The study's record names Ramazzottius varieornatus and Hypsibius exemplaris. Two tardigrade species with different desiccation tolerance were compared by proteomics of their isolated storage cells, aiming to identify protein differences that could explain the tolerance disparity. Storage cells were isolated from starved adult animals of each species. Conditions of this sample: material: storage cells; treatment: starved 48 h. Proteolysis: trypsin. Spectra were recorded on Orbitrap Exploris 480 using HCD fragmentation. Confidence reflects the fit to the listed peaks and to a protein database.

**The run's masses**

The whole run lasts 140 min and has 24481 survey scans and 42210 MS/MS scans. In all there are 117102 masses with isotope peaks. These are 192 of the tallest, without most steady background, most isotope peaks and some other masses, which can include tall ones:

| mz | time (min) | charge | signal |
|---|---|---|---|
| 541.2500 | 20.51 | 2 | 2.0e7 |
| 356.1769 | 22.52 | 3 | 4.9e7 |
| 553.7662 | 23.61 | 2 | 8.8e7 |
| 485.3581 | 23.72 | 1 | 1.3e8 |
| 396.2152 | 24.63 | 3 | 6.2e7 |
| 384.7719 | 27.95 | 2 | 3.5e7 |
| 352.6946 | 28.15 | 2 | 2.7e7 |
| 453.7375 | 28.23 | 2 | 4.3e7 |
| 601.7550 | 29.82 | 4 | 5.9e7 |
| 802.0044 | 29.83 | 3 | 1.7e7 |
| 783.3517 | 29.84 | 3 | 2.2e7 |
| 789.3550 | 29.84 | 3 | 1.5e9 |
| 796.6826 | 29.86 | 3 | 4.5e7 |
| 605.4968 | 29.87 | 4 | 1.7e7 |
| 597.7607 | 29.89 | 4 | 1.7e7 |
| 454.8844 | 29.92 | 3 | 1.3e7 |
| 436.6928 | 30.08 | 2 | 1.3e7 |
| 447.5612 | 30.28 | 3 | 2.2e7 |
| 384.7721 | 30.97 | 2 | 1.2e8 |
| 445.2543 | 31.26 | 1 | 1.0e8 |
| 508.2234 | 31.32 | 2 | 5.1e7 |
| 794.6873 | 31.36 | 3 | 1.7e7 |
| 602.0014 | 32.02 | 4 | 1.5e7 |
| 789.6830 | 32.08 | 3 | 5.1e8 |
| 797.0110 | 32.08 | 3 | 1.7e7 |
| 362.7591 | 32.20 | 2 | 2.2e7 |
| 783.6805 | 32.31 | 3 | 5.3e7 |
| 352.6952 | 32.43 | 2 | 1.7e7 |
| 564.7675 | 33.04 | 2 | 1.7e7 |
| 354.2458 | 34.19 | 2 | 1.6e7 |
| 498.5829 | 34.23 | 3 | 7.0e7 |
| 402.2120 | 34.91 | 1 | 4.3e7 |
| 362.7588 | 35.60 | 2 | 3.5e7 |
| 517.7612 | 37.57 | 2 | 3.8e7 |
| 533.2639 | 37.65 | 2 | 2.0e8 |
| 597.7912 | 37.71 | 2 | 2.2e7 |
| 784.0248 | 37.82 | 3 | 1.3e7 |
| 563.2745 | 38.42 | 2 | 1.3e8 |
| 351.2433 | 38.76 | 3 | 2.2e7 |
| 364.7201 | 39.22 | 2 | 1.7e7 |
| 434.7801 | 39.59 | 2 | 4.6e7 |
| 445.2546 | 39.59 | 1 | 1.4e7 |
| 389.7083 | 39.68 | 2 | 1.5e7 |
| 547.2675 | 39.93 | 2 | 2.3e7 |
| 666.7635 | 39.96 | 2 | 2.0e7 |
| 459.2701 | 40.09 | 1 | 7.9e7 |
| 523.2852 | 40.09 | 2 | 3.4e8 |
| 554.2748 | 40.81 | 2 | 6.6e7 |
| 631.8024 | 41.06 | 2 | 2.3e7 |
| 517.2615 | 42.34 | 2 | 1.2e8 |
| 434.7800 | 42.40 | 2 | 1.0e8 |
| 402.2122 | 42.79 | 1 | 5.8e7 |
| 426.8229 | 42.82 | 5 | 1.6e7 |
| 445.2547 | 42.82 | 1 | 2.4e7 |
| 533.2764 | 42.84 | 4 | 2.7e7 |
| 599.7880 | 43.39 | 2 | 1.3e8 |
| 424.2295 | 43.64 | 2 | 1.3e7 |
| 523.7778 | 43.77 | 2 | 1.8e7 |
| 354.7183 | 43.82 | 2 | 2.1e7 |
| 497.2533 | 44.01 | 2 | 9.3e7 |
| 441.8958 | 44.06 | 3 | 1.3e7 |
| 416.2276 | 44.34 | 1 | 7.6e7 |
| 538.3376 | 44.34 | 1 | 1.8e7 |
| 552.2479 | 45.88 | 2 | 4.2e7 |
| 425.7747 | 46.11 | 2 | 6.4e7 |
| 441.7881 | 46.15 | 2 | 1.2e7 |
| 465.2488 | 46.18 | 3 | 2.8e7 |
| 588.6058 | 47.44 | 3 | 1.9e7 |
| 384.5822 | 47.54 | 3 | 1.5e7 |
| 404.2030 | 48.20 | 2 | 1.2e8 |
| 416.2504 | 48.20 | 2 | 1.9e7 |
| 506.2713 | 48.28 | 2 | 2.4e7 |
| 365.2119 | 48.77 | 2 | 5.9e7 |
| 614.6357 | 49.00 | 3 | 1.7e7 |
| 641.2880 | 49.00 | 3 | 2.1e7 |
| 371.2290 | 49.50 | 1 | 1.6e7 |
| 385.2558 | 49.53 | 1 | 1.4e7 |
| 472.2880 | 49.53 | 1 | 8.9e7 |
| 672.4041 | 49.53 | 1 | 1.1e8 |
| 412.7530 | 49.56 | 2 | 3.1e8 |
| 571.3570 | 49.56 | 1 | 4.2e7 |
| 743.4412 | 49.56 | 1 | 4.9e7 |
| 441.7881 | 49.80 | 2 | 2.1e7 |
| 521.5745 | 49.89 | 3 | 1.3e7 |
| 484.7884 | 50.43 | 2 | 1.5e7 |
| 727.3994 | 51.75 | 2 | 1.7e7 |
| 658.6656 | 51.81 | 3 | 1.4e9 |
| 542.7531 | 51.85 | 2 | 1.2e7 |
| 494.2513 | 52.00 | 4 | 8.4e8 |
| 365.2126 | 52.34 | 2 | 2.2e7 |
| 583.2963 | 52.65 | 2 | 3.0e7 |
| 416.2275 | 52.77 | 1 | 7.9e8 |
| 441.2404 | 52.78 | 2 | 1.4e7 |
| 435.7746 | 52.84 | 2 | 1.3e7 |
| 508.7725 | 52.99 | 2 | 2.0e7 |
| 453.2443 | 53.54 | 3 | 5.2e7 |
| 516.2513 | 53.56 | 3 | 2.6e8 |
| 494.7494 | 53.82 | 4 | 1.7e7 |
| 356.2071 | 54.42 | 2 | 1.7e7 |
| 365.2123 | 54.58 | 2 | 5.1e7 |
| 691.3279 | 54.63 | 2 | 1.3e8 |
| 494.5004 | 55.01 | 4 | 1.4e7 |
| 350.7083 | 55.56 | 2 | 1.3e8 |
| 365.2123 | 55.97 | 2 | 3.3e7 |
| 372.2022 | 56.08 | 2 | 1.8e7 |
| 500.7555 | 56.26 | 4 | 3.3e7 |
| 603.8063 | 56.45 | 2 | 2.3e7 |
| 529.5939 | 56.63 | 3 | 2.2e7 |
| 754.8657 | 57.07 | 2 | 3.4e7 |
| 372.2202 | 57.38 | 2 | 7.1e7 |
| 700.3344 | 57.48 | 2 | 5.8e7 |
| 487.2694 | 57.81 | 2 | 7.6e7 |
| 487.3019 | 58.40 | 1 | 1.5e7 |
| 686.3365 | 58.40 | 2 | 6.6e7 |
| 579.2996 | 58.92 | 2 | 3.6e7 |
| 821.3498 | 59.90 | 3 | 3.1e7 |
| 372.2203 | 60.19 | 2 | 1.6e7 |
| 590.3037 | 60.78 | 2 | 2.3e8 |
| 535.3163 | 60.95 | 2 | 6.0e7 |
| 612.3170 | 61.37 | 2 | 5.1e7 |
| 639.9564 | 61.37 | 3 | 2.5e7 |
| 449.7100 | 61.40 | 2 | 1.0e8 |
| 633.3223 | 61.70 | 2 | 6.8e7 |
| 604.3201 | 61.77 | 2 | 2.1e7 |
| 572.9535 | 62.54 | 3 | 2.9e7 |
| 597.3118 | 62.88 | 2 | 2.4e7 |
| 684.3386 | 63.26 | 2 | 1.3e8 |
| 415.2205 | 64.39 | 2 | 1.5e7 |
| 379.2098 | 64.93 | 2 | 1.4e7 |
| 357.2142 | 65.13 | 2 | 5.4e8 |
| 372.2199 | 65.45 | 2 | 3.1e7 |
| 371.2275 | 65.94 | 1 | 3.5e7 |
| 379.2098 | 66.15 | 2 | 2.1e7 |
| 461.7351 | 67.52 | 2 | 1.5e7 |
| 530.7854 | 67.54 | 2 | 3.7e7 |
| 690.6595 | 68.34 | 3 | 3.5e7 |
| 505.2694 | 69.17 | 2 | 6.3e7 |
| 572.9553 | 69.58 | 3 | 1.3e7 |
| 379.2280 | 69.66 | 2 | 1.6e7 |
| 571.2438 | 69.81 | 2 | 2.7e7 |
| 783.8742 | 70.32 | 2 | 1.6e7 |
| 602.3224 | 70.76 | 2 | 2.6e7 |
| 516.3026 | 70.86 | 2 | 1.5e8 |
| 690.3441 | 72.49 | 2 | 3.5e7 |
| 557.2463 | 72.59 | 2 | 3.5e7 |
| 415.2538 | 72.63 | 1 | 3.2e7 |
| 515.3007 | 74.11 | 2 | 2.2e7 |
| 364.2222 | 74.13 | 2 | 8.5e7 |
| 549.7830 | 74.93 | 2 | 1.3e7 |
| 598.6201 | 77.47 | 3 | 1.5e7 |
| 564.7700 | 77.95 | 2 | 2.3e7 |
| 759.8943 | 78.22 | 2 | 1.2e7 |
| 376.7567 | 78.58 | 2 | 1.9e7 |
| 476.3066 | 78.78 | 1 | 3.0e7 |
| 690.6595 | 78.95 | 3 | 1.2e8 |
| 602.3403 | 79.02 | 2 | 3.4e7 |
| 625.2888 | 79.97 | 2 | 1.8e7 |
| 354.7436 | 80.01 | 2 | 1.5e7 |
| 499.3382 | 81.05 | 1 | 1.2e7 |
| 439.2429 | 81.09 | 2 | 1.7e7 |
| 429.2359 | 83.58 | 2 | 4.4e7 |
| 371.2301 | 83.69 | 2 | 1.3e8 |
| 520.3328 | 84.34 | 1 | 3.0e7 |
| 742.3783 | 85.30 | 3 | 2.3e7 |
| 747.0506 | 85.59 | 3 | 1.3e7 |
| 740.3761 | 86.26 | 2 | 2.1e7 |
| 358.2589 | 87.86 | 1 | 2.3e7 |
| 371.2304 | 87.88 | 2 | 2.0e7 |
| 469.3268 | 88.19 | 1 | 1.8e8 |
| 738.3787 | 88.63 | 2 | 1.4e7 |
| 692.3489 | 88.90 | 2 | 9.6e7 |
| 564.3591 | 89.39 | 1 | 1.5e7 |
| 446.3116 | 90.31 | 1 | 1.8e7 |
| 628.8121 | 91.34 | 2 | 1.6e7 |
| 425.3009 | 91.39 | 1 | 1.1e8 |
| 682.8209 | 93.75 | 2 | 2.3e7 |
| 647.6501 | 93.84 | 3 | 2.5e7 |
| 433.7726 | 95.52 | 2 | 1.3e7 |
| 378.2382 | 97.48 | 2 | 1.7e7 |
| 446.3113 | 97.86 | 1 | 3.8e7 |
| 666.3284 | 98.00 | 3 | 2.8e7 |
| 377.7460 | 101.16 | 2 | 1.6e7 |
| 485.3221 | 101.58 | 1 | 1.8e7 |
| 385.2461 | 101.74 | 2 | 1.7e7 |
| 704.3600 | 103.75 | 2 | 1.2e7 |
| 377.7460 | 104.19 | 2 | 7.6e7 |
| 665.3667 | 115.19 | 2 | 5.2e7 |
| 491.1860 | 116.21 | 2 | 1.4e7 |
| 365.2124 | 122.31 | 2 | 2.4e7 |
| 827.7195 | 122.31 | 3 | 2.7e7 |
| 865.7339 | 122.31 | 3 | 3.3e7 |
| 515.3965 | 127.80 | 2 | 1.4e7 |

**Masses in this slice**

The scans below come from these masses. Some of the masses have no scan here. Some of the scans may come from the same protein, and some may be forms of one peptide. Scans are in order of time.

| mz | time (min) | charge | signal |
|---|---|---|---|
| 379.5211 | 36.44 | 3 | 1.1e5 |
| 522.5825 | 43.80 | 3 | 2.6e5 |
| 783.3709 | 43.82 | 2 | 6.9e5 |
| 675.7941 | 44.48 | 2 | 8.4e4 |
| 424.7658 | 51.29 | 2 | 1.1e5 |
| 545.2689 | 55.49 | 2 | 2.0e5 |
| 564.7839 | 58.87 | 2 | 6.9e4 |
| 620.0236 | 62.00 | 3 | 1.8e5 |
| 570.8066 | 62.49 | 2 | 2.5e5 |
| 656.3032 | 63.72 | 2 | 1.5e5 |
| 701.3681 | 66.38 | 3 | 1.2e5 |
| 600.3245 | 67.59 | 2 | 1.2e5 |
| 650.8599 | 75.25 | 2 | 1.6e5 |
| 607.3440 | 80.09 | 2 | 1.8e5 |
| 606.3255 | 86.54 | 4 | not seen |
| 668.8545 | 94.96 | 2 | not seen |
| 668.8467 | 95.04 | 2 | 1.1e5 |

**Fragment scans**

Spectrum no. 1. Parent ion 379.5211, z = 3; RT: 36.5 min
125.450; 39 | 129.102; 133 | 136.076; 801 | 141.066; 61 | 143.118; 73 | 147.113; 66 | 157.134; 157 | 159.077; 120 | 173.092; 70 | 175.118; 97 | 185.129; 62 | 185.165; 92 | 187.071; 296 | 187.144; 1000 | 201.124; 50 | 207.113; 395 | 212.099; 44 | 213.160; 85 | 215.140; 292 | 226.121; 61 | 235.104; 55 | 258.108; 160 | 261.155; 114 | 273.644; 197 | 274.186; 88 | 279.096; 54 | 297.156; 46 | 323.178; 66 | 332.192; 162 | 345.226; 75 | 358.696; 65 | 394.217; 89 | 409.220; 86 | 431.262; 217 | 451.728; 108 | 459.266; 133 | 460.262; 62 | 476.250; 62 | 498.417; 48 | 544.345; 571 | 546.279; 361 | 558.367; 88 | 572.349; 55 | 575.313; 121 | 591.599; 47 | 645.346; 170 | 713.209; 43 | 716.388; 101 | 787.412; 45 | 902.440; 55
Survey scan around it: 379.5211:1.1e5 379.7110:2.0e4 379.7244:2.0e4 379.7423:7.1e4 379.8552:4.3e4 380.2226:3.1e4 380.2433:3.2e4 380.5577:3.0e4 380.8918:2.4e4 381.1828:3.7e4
Matches: {"AYDAAVHYAR": 0.99}
Source protein: Histidine ammonia-lyase (BV898_11803, A0A1W0WFS1)
Ion assignments:
imm(Y) 136.08
y1 175.12
a2 207.11
b2 235.10
internal-DAA 258.11
y4^2 273.64
y5^2 323.18
y6^2 358.70
y7^2 394.22
y3 409.22
y8^2 451.73
y4 546.28
y5 645.35
y6 716.39
y7 787.41
y8 902.44

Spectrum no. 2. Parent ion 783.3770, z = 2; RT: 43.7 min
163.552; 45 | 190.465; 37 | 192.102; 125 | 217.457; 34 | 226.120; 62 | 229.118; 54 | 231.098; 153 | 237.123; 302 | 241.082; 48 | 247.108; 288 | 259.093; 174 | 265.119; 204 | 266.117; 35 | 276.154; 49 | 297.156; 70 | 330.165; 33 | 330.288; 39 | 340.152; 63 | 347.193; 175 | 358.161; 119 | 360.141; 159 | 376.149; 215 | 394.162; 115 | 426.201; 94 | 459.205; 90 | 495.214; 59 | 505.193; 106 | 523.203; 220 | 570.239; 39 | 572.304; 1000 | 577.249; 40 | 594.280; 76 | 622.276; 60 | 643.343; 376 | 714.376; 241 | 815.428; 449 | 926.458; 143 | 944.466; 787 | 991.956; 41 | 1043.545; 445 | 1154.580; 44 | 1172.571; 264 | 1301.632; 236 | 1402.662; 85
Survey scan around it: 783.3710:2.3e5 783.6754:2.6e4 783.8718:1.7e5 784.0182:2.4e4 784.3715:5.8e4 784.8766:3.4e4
Matches: {"YTEEVETAAPQAEK": 0.90}
Source protein: 60S ribosomal protein L26 (BV898_02219, A0A1W0X909)
Ion assignments:
internal-PQ 226.12
internal-EV 229.12
internal-TE 231.10
a2 237.12
internal-EE-18 241.08
b2-18 247.11
internal-EE 259.09
b2 265.12
y2 276.15
internal-APQ 297.16
y3-17 330.17
internal-EEV-18 340.15
y3 347.19
internal-EEV 358.16
internal-TEE 360.14
b3-18 376.15
b3 394.16
internal-PQAE 426.20
b4-18 505.19
b4 523.20
y5 572.30
a5 594.28
b5 622.28
y6 643.34
y7 714.38
y8 815.43
y9-18 926.46
y9 944.47
y10 1043.55
y11-18 1154.58
y11 1172.57
y12 1301.63
y13 1402.66

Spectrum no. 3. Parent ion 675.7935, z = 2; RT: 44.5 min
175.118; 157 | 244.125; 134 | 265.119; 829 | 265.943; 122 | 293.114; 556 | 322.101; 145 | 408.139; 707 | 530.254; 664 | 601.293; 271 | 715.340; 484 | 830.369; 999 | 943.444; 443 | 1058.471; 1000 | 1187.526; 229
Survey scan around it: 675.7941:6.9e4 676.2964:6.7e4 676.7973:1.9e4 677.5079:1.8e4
Matches: {"YEDIDNAPEER": 0.99}
Source protein: Elongation factor Tu (BV898_08416, A0A1W0WQL5)
Ion assignments:
y1 175.12
a2 265.12
b2 293.11
b3 408.14
y4 530.25
y5 601.29
y6 715.34
y7 830.37
y8 943.44
y9 1058.47
y10 1187.53

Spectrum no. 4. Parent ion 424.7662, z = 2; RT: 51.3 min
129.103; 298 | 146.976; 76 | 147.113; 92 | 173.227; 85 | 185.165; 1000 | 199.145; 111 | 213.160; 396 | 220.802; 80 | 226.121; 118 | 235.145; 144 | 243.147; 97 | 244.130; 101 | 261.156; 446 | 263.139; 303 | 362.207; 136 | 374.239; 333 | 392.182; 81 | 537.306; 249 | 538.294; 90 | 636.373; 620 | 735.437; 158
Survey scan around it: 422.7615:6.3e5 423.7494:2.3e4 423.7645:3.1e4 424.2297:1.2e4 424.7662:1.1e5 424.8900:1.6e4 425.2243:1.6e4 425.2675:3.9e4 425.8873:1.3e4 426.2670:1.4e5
Matches: {"IVVYINK": 0.99}
Source protein: Elongation factor Tu (BV898_08416, A0A1W0WQL5)
Ion assignments:
y1-18 129.10
y1 147.11
a2 185.17
internal-VV 199.15
b2 213.16
internal-VY-28 235.15
y2-18 243.15
y2-17 244.13
y2 261.16
internal-VY 263.14
internal-VVY 362.21
y3 374.24
y4 537.31
y5 636.37
y6 735.44

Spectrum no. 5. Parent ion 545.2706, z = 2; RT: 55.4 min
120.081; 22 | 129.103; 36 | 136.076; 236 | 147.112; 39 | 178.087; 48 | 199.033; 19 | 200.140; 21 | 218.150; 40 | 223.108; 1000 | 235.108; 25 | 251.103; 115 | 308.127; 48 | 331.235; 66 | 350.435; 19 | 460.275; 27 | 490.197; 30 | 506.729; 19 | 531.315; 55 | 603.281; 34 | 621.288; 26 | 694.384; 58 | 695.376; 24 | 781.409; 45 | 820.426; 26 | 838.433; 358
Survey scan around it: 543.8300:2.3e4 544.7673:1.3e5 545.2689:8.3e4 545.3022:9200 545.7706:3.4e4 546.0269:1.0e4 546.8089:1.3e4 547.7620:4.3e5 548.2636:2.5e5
Matches: {"SYGSYAELAK as its M+1 isotope": 0.99}
Source protein: Trans-1,2-dihydrobenzene-1,2-diol dehydrogenase (RvY_10670-1, A0A1D1VDI1, Ramazzottius varieornatus)
Ion assignments:
y1-18 129.10
imm(Y) 136.08
y1 147.11
y2-18 200.14
y2 218.15
a2 223.11
internal-YA 235.11
b2 251.10
b3 308.13
y3 331.24
y4 460.28
y5 531.32
y6 694.38
y7 781.41
y8-18 820.43
y8 838.43

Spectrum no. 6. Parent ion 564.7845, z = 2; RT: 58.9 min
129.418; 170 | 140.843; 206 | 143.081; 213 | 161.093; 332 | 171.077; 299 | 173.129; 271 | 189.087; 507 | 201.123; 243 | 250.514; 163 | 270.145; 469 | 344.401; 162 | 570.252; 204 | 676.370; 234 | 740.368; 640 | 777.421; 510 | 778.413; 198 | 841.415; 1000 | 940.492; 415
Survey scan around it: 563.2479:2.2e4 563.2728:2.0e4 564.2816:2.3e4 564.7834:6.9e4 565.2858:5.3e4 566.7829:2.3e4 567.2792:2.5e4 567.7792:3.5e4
Matches: {"STVTGIEM[Oxidation]FK": 0.90}
Source protein: Elongation factor Tu (BV898_08416, A0A1W0WQL5)
Ion assignments:
a2 161.09
b2-18 171.08
internal-TV-28 173.13
b2 189.09
internal-TV 201.12
b3-18 270.15
y6-64 676.37
y6 740.37
y7-64 777.42
y7 841.42
y8 940.49

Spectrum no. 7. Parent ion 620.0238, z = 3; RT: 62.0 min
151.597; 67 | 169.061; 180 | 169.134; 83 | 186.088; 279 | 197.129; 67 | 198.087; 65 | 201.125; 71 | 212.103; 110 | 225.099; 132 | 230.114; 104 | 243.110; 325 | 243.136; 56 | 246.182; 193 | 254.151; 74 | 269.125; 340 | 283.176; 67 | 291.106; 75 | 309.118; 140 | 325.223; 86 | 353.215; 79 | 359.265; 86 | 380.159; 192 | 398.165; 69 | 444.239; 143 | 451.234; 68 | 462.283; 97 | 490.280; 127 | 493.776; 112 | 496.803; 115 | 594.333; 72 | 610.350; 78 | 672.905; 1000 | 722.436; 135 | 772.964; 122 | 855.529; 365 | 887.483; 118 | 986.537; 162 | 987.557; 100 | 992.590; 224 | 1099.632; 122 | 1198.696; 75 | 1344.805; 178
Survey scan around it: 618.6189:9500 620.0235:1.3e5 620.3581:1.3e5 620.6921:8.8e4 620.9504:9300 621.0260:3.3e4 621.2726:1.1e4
Matches: {"ANGATVPVGVHPSNVVIVK": 0.99}
Source protein: 60S ribosomal protein L26 (BV898_02219, A0A1W0X909)
Ion assignments:
b2-17 169.06
internal-VP-28 169.13
b2 186.09
internal-VP 197.13
internal-TV 201.13
internal-GAT-18 212.10
b3-18 225.10
internal-GAT 230.11
b3 243.11
y2 246.18
internal-PVG 254.15
y3 359.27
b5-17 398.17
internal-PVGVH 490.28
y9^2 496.80
y13^2 672.91
y14^2 722.44
y15^2 772.96
y8 855.53
y9 992.59
y13 1344.81

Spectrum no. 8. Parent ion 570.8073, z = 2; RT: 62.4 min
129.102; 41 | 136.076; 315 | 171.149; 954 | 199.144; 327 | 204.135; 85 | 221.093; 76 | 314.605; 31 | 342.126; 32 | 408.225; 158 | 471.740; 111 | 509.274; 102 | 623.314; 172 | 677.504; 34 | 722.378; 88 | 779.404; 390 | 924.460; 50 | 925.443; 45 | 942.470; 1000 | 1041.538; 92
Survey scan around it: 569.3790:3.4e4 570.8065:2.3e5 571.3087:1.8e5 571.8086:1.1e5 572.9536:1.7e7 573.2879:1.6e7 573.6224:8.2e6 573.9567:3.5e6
Matches: {"VVYGVNTGFGK": 0.99}
Source protein: Histidine ammonia-lyase (BV898_11803, A0A1W0WFS1)
Ion assignments:
y1-18 129.10
imm(Y) 136.08
a2 171.15
b2 199.14
y2 204.14
internal-YG 221.09
y4 408.23
y9^2 471.74
y5 509.27
y6 623.31
y7 722.38
y8 779.40
y9-18 924.46
y9-17 925.44
y9 942.47
y10 1041.54

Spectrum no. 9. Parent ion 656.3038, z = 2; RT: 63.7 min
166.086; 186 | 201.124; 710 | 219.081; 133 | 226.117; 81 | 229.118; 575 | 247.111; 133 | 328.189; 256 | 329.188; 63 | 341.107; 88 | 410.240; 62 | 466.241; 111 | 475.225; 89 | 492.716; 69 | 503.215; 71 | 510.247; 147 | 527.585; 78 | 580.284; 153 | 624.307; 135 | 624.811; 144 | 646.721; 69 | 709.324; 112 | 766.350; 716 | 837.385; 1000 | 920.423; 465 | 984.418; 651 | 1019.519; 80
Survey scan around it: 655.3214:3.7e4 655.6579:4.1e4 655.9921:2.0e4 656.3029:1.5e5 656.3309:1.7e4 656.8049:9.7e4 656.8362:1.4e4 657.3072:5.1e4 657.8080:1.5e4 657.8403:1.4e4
Matches: {"DLVM[Oxidation]AGENGSFR": 0.99}
Source protein: Elongation factor Tu (BV898_08416, A0A1W0WQL5)
Ion assignments:
a2 201.12
internal-M[Oxidation]A 219.08
b2 229.12
internal-VM[Oxidation] 247.11
b3 328.19
y4 466.24
b4 475.23
y9^2 492.72
y5 580.28
prec-64^2 624.31
prec-64^2 13C 624.81
y6 709.32
y7 766.35
y8 837.39
y9-64 920.42
y9 984.42

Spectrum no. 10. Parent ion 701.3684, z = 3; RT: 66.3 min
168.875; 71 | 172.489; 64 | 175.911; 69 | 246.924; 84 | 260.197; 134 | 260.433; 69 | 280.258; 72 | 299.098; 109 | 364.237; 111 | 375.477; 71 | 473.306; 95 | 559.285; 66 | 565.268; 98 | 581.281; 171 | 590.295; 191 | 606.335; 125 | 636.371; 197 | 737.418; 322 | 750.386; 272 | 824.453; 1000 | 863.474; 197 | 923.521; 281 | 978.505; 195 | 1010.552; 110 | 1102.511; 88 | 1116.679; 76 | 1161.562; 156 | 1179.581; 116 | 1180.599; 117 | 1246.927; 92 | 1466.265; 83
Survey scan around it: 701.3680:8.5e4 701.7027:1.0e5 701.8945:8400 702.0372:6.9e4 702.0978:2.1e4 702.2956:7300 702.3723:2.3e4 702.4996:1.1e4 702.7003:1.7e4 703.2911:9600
Matches: {"IIHGNASGIDNSVSTYGGVIK": 0.99}
Source protein: Mevalonate kinase (BV898_03982, A0A1W0X3S1)
Ion assignments:
y2 260.20
b3 364.24
y5 473.31
b12-18^2 581.28
b12^2 590.30
b6 606.34
y6 636.37
y7 737.42
b8 750.39
y8 824.45
b9 863.47
y9 923.52
b10 978.51
y10 1010.55
b12-18 1161.56
b12 1179.58

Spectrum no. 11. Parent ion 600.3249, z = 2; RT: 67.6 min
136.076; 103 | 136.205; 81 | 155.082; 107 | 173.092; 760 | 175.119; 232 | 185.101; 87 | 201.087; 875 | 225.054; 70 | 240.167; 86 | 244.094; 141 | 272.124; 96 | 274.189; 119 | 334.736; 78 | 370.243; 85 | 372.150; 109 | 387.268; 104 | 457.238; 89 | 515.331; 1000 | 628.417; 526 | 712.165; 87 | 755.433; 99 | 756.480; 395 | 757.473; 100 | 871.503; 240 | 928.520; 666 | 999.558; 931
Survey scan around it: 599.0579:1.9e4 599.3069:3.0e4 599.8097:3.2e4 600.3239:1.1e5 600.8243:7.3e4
Matches: {"AEAGDQLGALVR": 0.99}
Source protein: Elongation factor Tu (BV898_08416, A0A1W0WQL5)
Ion assignments:
a2 173.09
y1 175.12
b2 201.09
internal-DQ 244.09
b3 272.12
y2 274.19
y3-17 370.24
internal-AGDQ 372.15
y3 387.27
y5 515.33
y6 628.42
y7 756.48
y8 871.50
y9 928.52
y10 999.56

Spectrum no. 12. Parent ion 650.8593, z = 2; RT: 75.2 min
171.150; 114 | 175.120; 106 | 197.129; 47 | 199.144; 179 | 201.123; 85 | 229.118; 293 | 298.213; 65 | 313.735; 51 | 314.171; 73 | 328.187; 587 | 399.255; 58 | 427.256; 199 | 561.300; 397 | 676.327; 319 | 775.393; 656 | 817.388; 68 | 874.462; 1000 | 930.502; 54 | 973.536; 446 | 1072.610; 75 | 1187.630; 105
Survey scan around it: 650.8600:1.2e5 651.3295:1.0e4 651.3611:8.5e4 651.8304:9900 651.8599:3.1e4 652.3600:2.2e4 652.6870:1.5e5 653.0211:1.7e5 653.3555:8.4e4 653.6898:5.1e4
Matches: {"LDVVVVDTGVER": 0.99}
Source protein: Mevalonate kinase (BV898_03982, A0A1W0X3S1)
Ion assignments:
internal-VV-28 171.15
y1 175.12
internal-VV 199.14
a2 201.12
b2 229.12
internal-VVV 298.21
internal-DVV 314.17
b3 328.19
b4 427.26
y5 561.30
y6 676.33
y7 775.39
y8 874.46
y9 973.54
y10 1072.61
y11 1187.63

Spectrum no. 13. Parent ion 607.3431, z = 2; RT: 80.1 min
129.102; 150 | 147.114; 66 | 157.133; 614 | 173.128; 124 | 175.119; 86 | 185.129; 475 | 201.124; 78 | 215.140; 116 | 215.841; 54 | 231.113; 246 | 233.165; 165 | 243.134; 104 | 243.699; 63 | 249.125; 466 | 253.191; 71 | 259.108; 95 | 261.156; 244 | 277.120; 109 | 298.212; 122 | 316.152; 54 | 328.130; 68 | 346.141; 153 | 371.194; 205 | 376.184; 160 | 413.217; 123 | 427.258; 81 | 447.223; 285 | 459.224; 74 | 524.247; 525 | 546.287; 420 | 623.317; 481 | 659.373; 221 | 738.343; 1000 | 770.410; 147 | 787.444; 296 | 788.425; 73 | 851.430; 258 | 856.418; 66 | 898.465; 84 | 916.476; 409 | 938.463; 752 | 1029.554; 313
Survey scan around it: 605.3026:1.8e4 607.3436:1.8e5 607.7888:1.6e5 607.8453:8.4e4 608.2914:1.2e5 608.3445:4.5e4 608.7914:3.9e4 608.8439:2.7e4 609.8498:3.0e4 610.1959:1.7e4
Matches: {"ALLEQIVADNK": 0.99}
Source protein: Histidine ammonia-lyase (BV898_11803, A0A1W0WFS1)
Ion assignments:
y1-18 129.10
y1 147.11
a2 157.13
b2 185.13
internal-LE-28 215.14
internal-LE 243.13
y2 261.16
b3 298.21
internal-LEQ 371.19
y3 376.18
b4 427.26
y4 447.22
y5 546.29
y6 659.37
y7-17 770.41
y7 787.44
y8-18 898.47
y8 916.48
y9 1029.55
Apparently also in the isolation window: EFSIDVGYER [z=2] - y1 175.12, b2 277.12, y4 524.25, y5 623.32, y6 738.34, y7 851.43, y8 938.46

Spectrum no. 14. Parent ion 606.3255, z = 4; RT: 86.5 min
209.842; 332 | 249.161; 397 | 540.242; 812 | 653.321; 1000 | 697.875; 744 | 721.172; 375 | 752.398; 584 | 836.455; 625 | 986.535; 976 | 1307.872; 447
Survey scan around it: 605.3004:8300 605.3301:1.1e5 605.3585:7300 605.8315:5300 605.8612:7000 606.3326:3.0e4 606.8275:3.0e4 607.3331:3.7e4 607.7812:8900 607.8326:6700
Matches: {"DPNVNIVYIGTIHPTHYEIVK": 0.90}
Source protein: Trans-1,2-dihydrobenzene-1,2-diol dehydrogenase (RvY_10670-1, A0A1D1VDI1, Ramazzottius varieornatus)
Ion assignments:
b5 540.24
b6 653.32
y12^2 697.88
b7 752.40
y8 986.54

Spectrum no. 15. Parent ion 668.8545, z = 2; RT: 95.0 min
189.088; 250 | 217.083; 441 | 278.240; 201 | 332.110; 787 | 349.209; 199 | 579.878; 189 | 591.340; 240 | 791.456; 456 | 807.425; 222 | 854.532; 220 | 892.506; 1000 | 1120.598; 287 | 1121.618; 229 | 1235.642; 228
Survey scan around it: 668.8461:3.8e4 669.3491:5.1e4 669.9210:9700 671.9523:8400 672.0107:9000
Matches: {"TDDLTSLLETTK": 0.90}
Source protein: Mevalonate kinase (BV898_03982, A0A1W0X3S1)
Ion assignments:
a2 189.09
b2 217.08
b3 332.11
y3 349.21
y5 591.34
y7 791.46
y8 892.51
y11 1235.64

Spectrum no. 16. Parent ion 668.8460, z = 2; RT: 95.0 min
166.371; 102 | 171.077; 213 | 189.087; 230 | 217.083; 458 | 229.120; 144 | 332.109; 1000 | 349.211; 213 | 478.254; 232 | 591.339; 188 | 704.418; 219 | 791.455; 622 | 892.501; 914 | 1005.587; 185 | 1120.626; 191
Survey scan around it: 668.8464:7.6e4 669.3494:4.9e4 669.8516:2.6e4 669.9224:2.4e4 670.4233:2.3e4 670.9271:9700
Same precursor as scan 15 and at about the same time. Recurring here: that scan's b2, b3, y3, y5, y7 and y8.
Matches: {"TDDLTSLLETTK": 0.99}
Source protein: Mevalonate kinase (BV898_03982, A0A1W0X3S1)
Ion assignments:
a2 189.09
b2 217.08
internal-DL 229.12
b3 332.11
y3 349.21
y4 478.25
y5 591.34
y6 704.42
y7 791.46
y8 892.50
y9 1005.59
y10 1120.63

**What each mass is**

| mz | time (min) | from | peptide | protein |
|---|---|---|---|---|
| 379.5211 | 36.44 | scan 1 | AYDAAVHYAR | Histidine ammonia-lyase (A0A1W0WFS1) |
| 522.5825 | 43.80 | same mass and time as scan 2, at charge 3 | YTEEVETAAPQAEK | 60S ribosomal protein L26 (A0A1W0X909) |
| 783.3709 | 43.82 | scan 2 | YTEEVETAAPQAEK | 60S ribosomal protein L26 (A0A1W0X909) |
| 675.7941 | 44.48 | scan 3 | YEDIDNAPEER | Elongation factor Tu (A0A1W0WQL5) |
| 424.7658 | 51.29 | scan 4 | IVVYINK | Elongation factor Tu (A0A1W0WQL5) |
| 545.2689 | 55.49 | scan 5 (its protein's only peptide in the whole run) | SYGSYAELAK as its M+1 isotope | Trans-1,2-dihydrobenzene-1,2-diol dehydrogenase (A0A1D1VDI1) (rests on one peptide) |
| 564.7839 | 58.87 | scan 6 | STVTGIEM[Oxidation]FK | Elongation factor Tu (A0A1W0WQL5) |
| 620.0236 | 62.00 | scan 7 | ANGATVPVGVHPSNVVIVK | 60S ribosomal protein L26 (A0A1W0X909) |
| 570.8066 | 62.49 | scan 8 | VVYGVNTGFGK | Histidine ammonia-lyase (A0A1W0WFS1) |
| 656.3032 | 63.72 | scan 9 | DLVM[Oxidation]AGENGSFR | Elongation factor Tu (A0A1W0WQL5) |
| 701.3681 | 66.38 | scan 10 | IIHGNASGIDNSVSTYGGVIK | Mevalonate kinase (A0A1W0X3S1) |
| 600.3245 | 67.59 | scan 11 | AEAGDQLGALVR | Elongation factor Tu (A0A1W0WQL5) |
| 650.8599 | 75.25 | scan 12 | LDVVVVDTGVER | Mevalonate kinase (A0A1W0X3S1) |
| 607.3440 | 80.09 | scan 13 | ALLEQIVADNK | Histidine ammonia-lyase (A0A1W0WFS1) |
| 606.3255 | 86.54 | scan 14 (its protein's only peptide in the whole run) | DPNVNIVYIGTIHPTHYEIVK | Trans-1,2-dihydrobenzene-1,2-diol dehydrogenase (A0A1D1VDI1) (rests on one peptide) |
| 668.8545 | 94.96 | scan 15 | TDDLTSLLETTK | Mevalonate kinase (A0A1W0X3S1) |
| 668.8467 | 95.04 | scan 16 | TDDLTSLLETTK | Mevalonate kinase (A0A1W0X3S1) |

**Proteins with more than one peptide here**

- Scans 1, 8 and 13: 3 peptides of Histidine ammonia-lyase (BV898_11803, A0A1W0WFS1). These scans cover residues 149-170 and 345-354 of its 553 residues.
- Scans 2 and 7: 2 peptides of 60S ribosomal protein L26 (BV898_02219, A0A1W0X909). These scans cover residues 147-165 and 194-207 of its 213 residues.
- Scans 3, 4, 6, 9 and 11: 5 peptides of Elongation factor Tu (BV898_08416, A0A1W0WQL5). These scans cover residues 140-150, 224-230, 348-357, 363-374 and 443-454 of its 533 residues.
- Scans 5 and 14: 2 peptides of Trans-1,2-dihydrobenzene-1,2-diol dehydrogenase (RvY_10670-1, A0A1D1VDI1, Ramazzottius varieornatus). These scans cover residues 96-126 of its 395 residues.
- Scans 10, 12, 15 and 16: 3 peptides of Mevalonate kinase (BV898_03982, A0A1W0X3S1). These scans cover residues 128-139, 289-309 and 324-335 of its 479 residues.